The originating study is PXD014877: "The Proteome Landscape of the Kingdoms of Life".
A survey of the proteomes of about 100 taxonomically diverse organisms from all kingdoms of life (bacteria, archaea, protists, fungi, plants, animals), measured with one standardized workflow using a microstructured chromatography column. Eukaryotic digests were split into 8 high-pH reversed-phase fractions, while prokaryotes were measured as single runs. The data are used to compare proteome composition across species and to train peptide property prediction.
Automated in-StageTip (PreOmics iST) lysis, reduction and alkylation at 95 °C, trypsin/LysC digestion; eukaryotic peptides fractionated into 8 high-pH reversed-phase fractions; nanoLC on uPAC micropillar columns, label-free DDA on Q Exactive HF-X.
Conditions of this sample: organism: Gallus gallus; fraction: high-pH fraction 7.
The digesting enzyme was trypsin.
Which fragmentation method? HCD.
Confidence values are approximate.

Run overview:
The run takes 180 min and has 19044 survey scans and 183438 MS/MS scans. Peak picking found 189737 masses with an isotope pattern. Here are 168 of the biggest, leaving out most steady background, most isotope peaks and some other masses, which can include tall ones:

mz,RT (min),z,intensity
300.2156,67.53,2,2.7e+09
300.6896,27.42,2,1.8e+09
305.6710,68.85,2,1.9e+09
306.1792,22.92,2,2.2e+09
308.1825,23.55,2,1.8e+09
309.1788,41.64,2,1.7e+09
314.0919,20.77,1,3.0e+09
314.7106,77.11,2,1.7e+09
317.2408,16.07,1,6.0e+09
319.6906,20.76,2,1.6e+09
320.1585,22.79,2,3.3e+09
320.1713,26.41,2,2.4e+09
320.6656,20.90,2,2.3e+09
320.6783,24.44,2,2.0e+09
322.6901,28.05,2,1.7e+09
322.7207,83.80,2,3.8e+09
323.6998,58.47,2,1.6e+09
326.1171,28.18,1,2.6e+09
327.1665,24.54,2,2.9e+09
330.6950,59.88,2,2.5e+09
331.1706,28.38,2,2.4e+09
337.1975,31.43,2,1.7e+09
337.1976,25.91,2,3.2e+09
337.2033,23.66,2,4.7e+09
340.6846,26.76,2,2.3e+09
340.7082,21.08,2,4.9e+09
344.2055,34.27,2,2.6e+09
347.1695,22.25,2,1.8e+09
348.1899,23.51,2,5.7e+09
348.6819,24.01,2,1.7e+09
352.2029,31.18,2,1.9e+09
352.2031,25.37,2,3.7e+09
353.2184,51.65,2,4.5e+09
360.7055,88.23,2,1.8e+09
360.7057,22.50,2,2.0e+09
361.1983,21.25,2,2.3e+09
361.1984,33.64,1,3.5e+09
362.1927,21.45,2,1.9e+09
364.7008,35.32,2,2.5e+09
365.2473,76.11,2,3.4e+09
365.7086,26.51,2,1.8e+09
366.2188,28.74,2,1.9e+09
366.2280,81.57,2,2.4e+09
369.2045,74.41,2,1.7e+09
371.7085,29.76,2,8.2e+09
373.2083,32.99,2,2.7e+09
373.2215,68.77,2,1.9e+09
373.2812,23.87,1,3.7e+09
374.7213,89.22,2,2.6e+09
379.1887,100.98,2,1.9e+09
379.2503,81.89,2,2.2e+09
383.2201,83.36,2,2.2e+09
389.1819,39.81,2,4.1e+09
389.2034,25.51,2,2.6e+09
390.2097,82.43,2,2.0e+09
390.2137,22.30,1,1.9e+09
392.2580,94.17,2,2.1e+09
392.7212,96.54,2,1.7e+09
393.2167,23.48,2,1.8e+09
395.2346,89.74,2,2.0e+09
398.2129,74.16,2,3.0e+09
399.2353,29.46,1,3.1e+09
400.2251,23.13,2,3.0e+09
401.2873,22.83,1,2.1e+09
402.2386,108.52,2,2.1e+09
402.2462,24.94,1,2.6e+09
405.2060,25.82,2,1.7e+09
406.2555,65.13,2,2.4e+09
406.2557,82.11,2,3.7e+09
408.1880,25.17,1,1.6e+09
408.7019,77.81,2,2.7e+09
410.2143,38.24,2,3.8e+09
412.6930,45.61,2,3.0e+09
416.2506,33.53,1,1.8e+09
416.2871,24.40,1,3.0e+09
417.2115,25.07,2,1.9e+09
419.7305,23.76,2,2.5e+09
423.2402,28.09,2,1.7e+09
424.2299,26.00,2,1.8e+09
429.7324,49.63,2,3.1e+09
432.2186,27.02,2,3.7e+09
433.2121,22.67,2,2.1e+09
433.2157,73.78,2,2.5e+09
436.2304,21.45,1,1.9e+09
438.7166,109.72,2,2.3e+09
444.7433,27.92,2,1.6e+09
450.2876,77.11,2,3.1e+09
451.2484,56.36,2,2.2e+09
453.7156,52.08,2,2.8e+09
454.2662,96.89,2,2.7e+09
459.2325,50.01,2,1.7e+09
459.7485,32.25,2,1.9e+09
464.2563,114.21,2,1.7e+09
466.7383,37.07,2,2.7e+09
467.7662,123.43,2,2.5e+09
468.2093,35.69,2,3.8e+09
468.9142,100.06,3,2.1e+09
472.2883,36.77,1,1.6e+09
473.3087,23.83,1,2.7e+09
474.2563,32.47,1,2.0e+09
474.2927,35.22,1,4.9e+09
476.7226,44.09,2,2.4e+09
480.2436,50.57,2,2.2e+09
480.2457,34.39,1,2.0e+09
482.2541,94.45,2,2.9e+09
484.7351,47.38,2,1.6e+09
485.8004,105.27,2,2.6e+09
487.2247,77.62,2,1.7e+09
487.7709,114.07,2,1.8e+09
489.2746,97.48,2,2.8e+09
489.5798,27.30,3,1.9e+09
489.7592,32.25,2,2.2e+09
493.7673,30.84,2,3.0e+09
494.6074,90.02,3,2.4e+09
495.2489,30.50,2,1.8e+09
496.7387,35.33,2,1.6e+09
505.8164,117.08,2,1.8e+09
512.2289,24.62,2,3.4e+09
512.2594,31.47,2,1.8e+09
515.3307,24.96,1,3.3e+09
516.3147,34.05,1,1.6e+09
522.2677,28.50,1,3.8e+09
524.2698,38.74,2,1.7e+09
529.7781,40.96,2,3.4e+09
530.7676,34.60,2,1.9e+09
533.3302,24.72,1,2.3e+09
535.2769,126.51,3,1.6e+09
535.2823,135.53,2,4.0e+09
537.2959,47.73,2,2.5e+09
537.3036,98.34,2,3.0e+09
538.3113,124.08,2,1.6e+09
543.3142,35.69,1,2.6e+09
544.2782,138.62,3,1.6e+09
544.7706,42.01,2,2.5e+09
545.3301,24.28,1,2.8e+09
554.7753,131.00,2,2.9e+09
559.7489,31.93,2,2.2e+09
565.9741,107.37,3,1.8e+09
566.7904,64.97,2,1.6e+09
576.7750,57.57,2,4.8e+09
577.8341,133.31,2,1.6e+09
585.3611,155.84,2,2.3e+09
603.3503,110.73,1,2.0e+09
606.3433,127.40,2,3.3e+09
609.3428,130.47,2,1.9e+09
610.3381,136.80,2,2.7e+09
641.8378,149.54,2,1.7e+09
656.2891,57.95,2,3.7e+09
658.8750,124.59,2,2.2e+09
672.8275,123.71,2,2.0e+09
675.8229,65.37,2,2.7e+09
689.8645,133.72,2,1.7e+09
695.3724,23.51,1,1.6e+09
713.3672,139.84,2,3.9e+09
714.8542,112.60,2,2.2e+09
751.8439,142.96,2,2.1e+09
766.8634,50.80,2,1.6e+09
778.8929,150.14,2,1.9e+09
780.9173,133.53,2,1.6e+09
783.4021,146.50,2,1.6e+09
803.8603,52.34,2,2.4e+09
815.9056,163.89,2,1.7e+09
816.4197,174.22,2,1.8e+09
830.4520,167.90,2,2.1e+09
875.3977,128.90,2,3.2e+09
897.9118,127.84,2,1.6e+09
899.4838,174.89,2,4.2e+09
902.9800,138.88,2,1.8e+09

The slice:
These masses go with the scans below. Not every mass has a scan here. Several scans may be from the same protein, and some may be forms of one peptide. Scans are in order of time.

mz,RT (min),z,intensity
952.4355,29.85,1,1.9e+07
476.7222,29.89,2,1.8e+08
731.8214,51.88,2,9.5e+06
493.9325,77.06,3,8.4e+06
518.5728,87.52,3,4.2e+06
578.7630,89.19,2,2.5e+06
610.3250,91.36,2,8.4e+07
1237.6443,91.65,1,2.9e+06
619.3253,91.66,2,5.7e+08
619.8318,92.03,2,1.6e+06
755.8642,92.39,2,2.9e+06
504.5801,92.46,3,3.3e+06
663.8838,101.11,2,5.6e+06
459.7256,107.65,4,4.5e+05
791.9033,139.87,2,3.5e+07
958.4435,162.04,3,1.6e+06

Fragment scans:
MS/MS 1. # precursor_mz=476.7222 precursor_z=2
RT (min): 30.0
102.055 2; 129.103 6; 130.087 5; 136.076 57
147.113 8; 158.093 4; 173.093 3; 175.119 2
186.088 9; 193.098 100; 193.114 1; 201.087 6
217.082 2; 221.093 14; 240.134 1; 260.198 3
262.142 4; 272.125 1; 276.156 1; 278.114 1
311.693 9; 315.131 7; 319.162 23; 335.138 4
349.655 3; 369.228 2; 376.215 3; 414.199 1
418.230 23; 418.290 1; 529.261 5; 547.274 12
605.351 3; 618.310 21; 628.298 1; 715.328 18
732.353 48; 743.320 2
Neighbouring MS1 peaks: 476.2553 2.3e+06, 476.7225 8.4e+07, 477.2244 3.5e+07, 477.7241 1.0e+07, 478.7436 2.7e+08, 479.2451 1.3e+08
Peaks accounted for:
* 147.11 = y1+
* 262.14 = y2+
* 319.16 = y3+
* 418.23 = y4+
* 547.27 = y5+
* 618.31 = y6+
* 732.35 = y7+
* 221.09 = b2+
* 335.14 = b3+
* 129.10 = y1-H2O+
* 130.09 = y1-NH3+
* 529.26 = y5-H2O+
* 715.33 = y7-NH3+
* 193.10 = a2+
* 158.09 = int(NA-CO)
* 173.09 = int(AE-CO)
* 186.09 = int(NA)
* 201.09 = int(AE)
* 272.13 = int(VGD)
* 278.11 = int(YN)
* 315.13 = int(NAE)
* 414.20 = int(NAEV)
* 102.06 = immonium E
* 136.08 = immonium Y
Peptide: GYNAEVGDK (99%)
Protein: NADH dehydrogenase [ubiquinone] 1 alpha subcomplex subunit 10, mitochondrial (RCJMB04_24e8, Q5ZIQ5)

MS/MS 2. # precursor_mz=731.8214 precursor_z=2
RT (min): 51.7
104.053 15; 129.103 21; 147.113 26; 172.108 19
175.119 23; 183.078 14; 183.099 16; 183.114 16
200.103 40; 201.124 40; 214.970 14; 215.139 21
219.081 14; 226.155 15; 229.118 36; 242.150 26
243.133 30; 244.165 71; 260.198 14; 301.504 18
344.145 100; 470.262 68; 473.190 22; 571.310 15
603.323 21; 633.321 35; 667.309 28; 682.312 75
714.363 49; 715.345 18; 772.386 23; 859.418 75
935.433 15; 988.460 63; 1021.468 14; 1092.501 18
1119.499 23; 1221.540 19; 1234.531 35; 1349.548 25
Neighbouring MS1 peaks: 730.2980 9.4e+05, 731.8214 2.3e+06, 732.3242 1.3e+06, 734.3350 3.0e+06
Peaks accounted for:
* 147.11 = y1+
* 244.17 = y2+
* 470.26 = y4+
* 571.31 = y5+
* 772.39 = y7+
* 859.42 = y8+
* 988.46 = y9+
* 1119.50 = y10+
* 1234.53 = y11+
* 1349.55 = y12+
* 229.12 = b2+
* 344.15 = b3+
* 129.10 = y1-H2O+
* 226.16 = y2-H2O+
* 201.12 = a2+
* 104.05 = immonium M
Peptide: LDDMESNSTPEPK (99%)
Protein: GC-rich promoter binding protein 1 like 1 (GPBP1L1, E1C977)

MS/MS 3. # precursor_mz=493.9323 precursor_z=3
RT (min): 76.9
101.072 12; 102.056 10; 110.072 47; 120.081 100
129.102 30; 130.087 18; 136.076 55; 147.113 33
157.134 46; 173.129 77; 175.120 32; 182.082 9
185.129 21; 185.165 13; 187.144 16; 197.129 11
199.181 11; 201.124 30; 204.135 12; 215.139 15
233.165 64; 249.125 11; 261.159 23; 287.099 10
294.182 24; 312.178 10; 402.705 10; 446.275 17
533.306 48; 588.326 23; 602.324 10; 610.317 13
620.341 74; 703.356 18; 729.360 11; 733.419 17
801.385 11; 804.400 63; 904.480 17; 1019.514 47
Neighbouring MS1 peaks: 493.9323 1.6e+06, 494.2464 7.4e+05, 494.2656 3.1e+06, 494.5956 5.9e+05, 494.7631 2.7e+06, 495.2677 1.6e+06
Peaks accounted for:
* 147.11 = y1+
* 204.14 = y2+
* 446.28 = y4+
* 533.31 = y5+
* 620.34 = y6+
* 733.42 = y7+
* 904.48 = y9+
* 1019.51 = y10+
* 610.32 = y12++
* 261.16 = b2+
* 129.10 = y1-H2O+
* 130.09 = y1-NH3+
* 602.32 = y6-H2O+
* 729.36 = b7-H2O+
* 233.17 = a2+
* 173.13 = int(TV-CO)
* 201.12 = int(TV)
* 249.13 = int(FT)
* 287.10 = int(DGN)
* 120.08 = immonium F
Peptide: IFTVDGNLSSGK[+57.0215]GK (75%); alternatively other (25%)
Protein: NADH dehydrogenase [ubiquinone] 1 alpha subcomplex subunit 10, mitochondrial (RCJMB04_24e8, Q5ZIQ5), if the peptide is right

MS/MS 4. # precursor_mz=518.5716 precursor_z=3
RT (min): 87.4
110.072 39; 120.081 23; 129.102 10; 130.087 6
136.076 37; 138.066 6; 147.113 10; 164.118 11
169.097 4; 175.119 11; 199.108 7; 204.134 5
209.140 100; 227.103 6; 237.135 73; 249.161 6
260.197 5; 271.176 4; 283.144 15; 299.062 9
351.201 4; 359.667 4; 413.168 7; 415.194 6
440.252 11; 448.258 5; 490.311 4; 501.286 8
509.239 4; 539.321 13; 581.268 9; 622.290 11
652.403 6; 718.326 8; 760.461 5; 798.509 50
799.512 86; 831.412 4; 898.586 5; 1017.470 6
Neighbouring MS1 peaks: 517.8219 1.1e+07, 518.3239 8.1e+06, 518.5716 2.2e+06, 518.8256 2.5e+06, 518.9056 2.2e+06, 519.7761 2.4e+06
Peaks accounted for:
* 175.12 = y1+
* 581.27 = y4+
* 718.33 = y5+
* 359.67 = y5++
* 831.41 = y6+
* 1017.47 = y8+
* 509.24 = y8++
* 622.29 = y10++
* 415.19 = y10+++
* 283.14 = a2+
* 413.17 = int(PEAD)
* 110.07 = immonium H
* 120.08 = immonium F
* 136.08 = immonium Y
Peptide: YFPEADIHYQDR (99%)
Protein: NADH dehydrogenase [ubiquinone] 1 alpha subcomplex subunit 10, mitochondrial (RCJMB04_24e8, Q5ZIQ5)

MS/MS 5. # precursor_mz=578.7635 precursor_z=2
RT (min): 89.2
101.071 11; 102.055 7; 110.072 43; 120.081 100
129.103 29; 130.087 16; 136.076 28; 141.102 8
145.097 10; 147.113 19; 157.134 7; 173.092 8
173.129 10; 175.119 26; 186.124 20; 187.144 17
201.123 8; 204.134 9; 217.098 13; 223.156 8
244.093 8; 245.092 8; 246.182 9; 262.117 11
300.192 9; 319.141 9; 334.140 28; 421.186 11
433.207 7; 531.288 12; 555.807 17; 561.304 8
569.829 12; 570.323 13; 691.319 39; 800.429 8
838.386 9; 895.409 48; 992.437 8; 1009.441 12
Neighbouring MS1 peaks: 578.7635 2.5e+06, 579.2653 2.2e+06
Peaks accounted for:
* 175.12 = y1+
* 531.29 = y4+
* 691.32 = y5+
* 838.39 = y6+
* 895.41 = y7+
* 1009.44 = y8+
* 262.12 = b2+
* 319.14 = b3+
* 992.44 = y8-NH3+
* 245.09 = b2-NH3+
* 102.06 = immonium E
* 120.08 = immonium F
Peptide: FNGFC[+57.0215]NLER (99%)
Protein: NADH dehydrogenase [ubiquinone] 1 alpha subcomplex subunit 10, mitochondrial (RCJMB04_24e8, Q5ZIQ5)

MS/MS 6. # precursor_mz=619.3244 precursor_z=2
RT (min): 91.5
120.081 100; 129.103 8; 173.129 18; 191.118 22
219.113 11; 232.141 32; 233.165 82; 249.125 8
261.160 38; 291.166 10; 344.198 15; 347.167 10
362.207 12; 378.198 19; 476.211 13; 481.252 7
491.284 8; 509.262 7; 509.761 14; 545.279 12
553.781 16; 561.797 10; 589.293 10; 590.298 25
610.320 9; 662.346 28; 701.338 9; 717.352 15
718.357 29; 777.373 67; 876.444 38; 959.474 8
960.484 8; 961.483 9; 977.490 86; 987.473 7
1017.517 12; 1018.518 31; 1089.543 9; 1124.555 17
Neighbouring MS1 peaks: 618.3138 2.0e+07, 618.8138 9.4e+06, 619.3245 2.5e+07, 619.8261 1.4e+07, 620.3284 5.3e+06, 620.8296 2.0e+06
Peaks accounted for:
* 291.17 = y3+
* 378.20 = y4+
* 491.28 = y5+
* 662.35 = y7+
* 777.37 = y8+
* 876.44 = y9+
* 977.49 = y10+
* 1124.56 = y11+
* 261.16 = b2+
* 362.21 = b3+
* 129.10 = y1-H2O+
* 959.47 = y10-H2O+
* 553.78 = y11-H2O++
* 344.20 = b3-H2O+
* 233.17 = a2+
* 610.32 = precursor-H2O++
* 249.13 = int(FT)
* 120.08 = immonium F
* 960.48 = y10-H2O+ iso1
* 961.48 = y10-H2O+ iso2
Peptide: IFTVDGNLSSGK (99%)
Protein: NADH dehydrogenase [ubiquinone] 1 alpha subcomplex subunit 10, mitochondrial (RCJMB04_24e8, Q5ZIQ5)

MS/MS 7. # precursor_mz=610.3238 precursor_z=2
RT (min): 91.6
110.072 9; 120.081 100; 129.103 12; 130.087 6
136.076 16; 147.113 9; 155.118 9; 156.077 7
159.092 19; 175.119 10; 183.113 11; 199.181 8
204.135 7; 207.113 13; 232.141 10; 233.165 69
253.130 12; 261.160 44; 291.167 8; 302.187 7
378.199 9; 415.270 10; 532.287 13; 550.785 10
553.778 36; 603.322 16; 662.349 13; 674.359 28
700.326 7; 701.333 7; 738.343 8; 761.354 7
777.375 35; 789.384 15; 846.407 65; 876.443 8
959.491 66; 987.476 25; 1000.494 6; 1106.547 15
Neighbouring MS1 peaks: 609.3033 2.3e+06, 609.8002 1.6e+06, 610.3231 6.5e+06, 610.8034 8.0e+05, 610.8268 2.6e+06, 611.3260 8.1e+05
Relative to scan 6, the neutral mass is about 18.00 Da lighter. Shared peaks include scan 6's b2+, y3+, y4+, y7+, y8+ and y9+. Shifted by that mass: scan 6's y11+ to 1106.55.
Peaks accounted for:
* 147.11 = y1+
* 204.14 = y2+
* 291.17 = y3+
* 378.20 = y4+
* 662.35 = y7+
* 777.38 = y8+
* 876.44 = y9+
* 1106.55 = y11+
* 553.78 = y11++
* 261.16 = b2+
* 129.10 = y1-H2O+
* 130.09 = y1-NH3+
* 233.17 = a2+
* 155.12 = int(T[-18.0106]V-CO)
* 183.11 = int(T[-18.0106]V)
* 120.08 = immonium F
Peptide: IFT[-18.0106]VDGNLSSGK (90%)
Protein: NADH dehydrogenase [ubiquinone] 1 alpha subcomplex subunit 10, mitochondrial (RCJMB04_24e8, Q5ZIQ5)

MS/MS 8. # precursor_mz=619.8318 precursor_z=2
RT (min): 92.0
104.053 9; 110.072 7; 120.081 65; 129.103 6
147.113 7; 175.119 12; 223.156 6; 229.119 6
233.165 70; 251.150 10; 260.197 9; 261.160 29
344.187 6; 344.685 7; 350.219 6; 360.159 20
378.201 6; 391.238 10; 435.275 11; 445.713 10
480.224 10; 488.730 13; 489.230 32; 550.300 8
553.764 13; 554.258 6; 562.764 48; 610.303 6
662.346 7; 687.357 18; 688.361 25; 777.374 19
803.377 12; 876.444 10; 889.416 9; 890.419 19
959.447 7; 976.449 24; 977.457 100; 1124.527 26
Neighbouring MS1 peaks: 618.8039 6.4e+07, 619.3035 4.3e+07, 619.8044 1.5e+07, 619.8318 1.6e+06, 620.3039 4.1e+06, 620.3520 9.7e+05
Peaks accounted for:
* 147.11 = y1+
* 378.20 = y4+
* 662.35 = y7+
* 777.37 = y8+
* 876.44 = y9+
* 261.16 = b2+
* 129.10 = y1-H2O+
* 233.17 = a2+
* 120.08 = immonium F
Peptide: IFTVDGNLSSGK isolated at M+1 (85%); alternatively other (15%)
Protein: NADH dehydrogenase [ubiquinone] 1 alpha subcomplex subunit 10, mitochondrial (RCJMB04_24e8, Q5ZIQ5)

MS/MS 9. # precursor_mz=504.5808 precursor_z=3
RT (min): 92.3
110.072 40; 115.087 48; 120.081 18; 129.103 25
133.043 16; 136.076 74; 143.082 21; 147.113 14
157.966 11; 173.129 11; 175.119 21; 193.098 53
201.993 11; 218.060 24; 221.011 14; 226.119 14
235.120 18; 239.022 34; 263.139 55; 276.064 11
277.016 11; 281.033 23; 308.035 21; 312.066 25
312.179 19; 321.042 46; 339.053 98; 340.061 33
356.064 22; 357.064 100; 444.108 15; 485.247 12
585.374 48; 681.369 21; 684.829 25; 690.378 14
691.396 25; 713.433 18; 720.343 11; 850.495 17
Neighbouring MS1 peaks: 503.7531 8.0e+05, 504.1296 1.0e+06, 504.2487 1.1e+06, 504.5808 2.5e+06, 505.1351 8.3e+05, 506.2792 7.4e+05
Peaks accounted for:
* 175.12 = y1+
* 585.37 = y5+
* 713.43 = y6+
* 850.50 = y7+
* 684.83 = y11++
* 720.34 = y12++
* 143.08 = b2+
* 115.09 = a2+
* 110.07 = immonium H
* 133.04 = immonium C(cam)
Peptide: AAGDC[+57.0215]WHQPSLLR isolated at M+1 (99%)
Protein: GC-rich promoter binding protein 1 like 1 (GPBP1L1, E1C977)

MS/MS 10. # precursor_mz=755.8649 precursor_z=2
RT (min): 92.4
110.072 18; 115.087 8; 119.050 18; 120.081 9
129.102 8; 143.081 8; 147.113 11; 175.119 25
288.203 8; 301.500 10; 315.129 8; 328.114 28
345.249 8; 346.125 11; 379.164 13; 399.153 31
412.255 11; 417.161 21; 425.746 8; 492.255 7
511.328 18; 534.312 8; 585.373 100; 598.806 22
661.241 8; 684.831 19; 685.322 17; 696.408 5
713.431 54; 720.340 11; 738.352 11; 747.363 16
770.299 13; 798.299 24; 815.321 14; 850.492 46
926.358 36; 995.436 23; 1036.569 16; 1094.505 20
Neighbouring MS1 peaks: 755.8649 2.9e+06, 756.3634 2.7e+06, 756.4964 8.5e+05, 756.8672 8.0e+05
Peaks accounted for:
* 175.12 = y1+
* 288.20 = y2+
* 585.37 = y5+
* 713.43 = y6+
* 850.49 = y7+
* 425.75 = y7++
* 1036.57 = y8+
* 598.81 = y9++
* 684.83 = y11++
* 720.34 = y12++
* 143.08 = b2+
* 315.13 = b4+
* 661.24 = b6+
* 798.30 = b7+
* 926.36 = b8+
* 696.41 = y6-NH3+
* 115.09 = a2+
* 770.30 = a7+
* 110.07 = immonium H
Peptide: AAGDC[+57.0215]WHQPSLLR (99%)
Protein: GC-rich promoter binding protein 1 like 1 (GPBP1L1, E1C977)

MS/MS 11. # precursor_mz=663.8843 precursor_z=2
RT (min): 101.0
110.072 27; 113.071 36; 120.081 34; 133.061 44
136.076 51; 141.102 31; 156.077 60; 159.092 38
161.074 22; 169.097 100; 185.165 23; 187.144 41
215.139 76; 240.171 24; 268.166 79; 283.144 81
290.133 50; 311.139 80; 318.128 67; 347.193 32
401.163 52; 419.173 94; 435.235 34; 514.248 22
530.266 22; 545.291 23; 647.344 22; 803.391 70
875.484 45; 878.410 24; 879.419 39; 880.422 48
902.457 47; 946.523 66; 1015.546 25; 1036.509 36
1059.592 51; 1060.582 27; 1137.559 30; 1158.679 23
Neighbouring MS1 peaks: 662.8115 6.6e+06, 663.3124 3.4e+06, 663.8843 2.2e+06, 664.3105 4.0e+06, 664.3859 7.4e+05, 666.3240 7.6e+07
Peaks accounted for:
* 875.48 = y9+
* 946.52 = y10+
* 1158.68 = y12+
* 169.10 = b2+
* 268.17 = b3+
* 141.10 = a2+
* 240.17 = a3+
Peptide: PAVLASGSVLTSPK (75%); alternatively other (25%)
Protein: GC-rich promoter binding protein 1 like 1 (GPBP1L1, E1C977), if the peptide is right

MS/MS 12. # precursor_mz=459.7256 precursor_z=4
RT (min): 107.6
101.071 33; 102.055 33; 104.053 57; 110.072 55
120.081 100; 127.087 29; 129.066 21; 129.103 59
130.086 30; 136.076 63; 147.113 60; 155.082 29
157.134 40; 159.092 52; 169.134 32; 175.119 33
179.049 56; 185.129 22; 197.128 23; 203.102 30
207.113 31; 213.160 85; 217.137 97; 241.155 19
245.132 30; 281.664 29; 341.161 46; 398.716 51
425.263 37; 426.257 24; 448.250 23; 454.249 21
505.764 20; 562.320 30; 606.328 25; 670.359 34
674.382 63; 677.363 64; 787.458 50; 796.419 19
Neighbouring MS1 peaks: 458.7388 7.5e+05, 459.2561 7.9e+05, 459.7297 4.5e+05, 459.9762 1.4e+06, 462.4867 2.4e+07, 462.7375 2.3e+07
Peaks accounted for:
* 175.12 = y1+
* 425.26 = y3+
* 562.32 = y4+
* 281.66 = y4++
* 796.42 = y6+
* 398.72 = y6++
* 448.25 = y7++
* 505.76 = y8++
* 155.08 = b2+
* 341.16 = b3+
* 454.25 = b4+
* 127.09 = a2+
* 101.07 = immonium Q
* 102.06 = immonium E
* 110.07 = immonium H
* 120.08 = immonium F
* 159.09 = immonium W
Peptide: GPWLEQDDVSFHHLR (99%)
Protein: NADH dehydrogenase [ubiquinone] 1 alpha subcomplex subunit 10, mitochondrial (RCJMB04_24e8, Q5ZIQ5)

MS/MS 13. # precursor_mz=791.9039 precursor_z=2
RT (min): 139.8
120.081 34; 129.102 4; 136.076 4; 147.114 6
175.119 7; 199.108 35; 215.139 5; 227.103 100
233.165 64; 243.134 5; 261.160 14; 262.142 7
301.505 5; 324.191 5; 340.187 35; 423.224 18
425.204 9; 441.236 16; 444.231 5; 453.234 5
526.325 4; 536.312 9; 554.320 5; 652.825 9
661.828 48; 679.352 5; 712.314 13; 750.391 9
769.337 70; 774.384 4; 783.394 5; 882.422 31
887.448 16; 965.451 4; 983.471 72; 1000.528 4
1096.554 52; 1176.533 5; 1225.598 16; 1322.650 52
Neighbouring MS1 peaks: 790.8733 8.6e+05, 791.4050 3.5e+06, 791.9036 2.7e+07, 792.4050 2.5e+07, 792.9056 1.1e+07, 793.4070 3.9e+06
Peaks accounted for:
* 147.11 = y1+
* 262.14 = y2+
* 425.20 = y3+
* 712.31 = y6+
* 769.34 = y7+
* 882.42 = y8+
* 983.47 = y9+
* 1096.55 = y10+
* 1225.60 = y11+
* 1322.65 = y12+
* 661.83 = y12++
* 261.16 = b2+
* 129.10 = y1-H2O+
* 965.45 = y9-H2O+
* 652.83 = y12-H2O++
* 233.17 = a2+
* 783.39 = precursor-NH3++
* 199.11 = int(PE-CO)
* 215.14 = int(IT)
* 227.10 = int(PE)
* 243.13 = int(EI)
* 340.19 = int(IPE)
* 441.24 = int(PEIT)
* 554.32 = int(PEITI)
* 120.08 = immonium F
* 136.08 = immonium Y
Peptide: FIPEITIGGTEYDK (99%)
Protein: NADH dehydrogenase [ubiquinone] 1 alpha subcomplex subunit 10, mitochondrial (RCJMB04_24e8, Q5ZIQ5)

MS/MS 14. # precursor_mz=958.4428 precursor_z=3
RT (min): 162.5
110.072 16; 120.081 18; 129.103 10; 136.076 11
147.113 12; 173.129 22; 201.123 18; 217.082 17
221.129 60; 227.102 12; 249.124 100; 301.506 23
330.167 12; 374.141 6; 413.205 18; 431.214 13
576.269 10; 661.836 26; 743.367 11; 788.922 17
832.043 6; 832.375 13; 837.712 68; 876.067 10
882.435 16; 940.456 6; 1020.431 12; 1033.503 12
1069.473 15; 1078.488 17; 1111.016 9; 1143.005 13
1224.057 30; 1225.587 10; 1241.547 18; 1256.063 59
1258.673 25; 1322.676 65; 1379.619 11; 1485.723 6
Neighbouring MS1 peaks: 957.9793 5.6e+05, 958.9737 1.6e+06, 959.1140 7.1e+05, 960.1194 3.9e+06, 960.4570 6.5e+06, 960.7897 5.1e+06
Peaks accounted for:
* 147.11 = y1+
* 1078.49 = y10+
* 1241.55 = y11+
* 1069.47 = y19++
* 1143.01 = y20++
* 1256.06 = y22++
* 249.12 = b2+
* 129.10 = y1-H2O+
* 1224.06 = y22-CH4SO++
* 221.13 = a2+
* 330.17 = int(SEI)
* 374.14 = int(PEM[+15.9949])
* 431.21 = int(TSEI)
* 110.07 = immonium H
* 120.08 = immonium F
* 136.08 = immonium Y
Peptide: TFIPEM[+15.9949]SETSEILHYTASEAEDVEK isolated at M+1 (90%)
Protein: NADH dehydrogenase [ubiquinone] 1 alpha subcomplex subunit 10, mitochondrial (RCJMB04_24e8, Q5ZIQ5)

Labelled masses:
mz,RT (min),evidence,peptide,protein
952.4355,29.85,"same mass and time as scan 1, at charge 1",GYNAEVGDK,"NADH dehydrogenase [ubiquinone] 1 alpha subcomplex subunit 10, mitochondrial (Q5ZIQ5)"
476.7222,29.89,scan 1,GYNAEVGDK,"NADH dehydrogenase [ubiquinone] 1 alpha subcomplex subunit 10, mitochondrial (Q5ZIQ5)"
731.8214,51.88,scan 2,LDDMESNSTPEPK,GPBP1L1
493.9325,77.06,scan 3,IFTVDGNLSSGK[+57.0215]GK (uncertain),"NADH dehydrogenase [ubiquinone] 1 alpha subcomplex subunit 10, mitochondrial (Q5ZIQ5), if the peptide is right"
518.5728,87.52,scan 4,YFPEADIHYQDR,"NADH dehydrogenase [ubiquinone] 1 alpha subcomplex subunit 10, mitochondrial (Q5ZIQ5)"
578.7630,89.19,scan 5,FNGFC[+57.0215]NLER,"NADH dehydrogenase [ubiquinone] 1 alpha subcomplex subunit 10, mitochondrial (Q5ZIQ5)"
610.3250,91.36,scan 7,IFT[-18.0106]VDGNLSSGK,"NADH dehydrogenase [ubiquinone] 1 alpha subcomplex subunit 10, mitochondrial (Q5ZIQ5)"
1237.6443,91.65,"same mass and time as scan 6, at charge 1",IFTVDGNLSSGK,"NADH dehydrogenase [ubiquinone] 1 alpha subcomplex subunit 10, mitochondrial (Q5ZIQ5)"
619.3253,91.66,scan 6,IFTVDGNLSSGK,"NADH dehydrogenase [ubiquinone] 1 alpha subcomplex subunit 10, mitochondrial (Q5ZIQ5)"
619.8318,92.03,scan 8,IFTVDGNLSSGK isolated at M+1,"NADH dehydrogenase [ubiquinone] 1 alpha subcomplex subunit 10, mitochondrial (Q5ZIQ5)"
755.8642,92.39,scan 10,AAGDC[+57.0215]WHQPSLLR,GPBP1L1
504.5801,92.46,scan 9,AAGDC[+57.0215]WHQPSLLR isolated at M+1,GPBP1L1
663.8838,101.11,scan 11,PAVLASGSVLTSPK (uncertain),"GPBP1L1, if the peptide is right"
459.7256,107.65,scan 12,GPWLEQDDVSFHHLR,"NADH dehydrogenase [ubiquinone] 1 alpha subcomplex subunit 10, mitochondrial (Q5ZIQ5)"
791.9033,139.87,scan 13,FIPEITIGGTEYDK,"NADH dehydrogenase [ubiquinone] 1 alpha subcomplex subunit 10, mitochondrial (Q5ZIQ5)"
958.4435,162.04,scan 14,TFIPEM[+15.9949]SETSEILHYTASEAEDVEK isolated at M+1,"NADH dehydrogenase [ubiquinone] 1 alpha subcomplex subunit 10, mitochondrial (Q5ZIQ5)"

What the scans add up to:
- Scans 1, 4, 5, 6, 7, 8, 12, 13 and 14: 7 peptides of NADH dehydrogenase [ubiquinone] 1 alpha subcomplex subunit 10, mitochondrial (RCJMB04_24e8, Q5ZIQ5). These scans cover residues 65-76, 91-102, 114-122, 250-274, 287-301, 319-332 and 348-356 of its 361 residues. Scan 3 may belong here too.
- Scans 2, 9 and 10: 2 peptides of GC-rich promoter binding protein 1 like 1 (GPBP1L1, E1C977). These scans cover residues 61-73 and 345-357 of its 470 residues. Scan 11 may belong here too.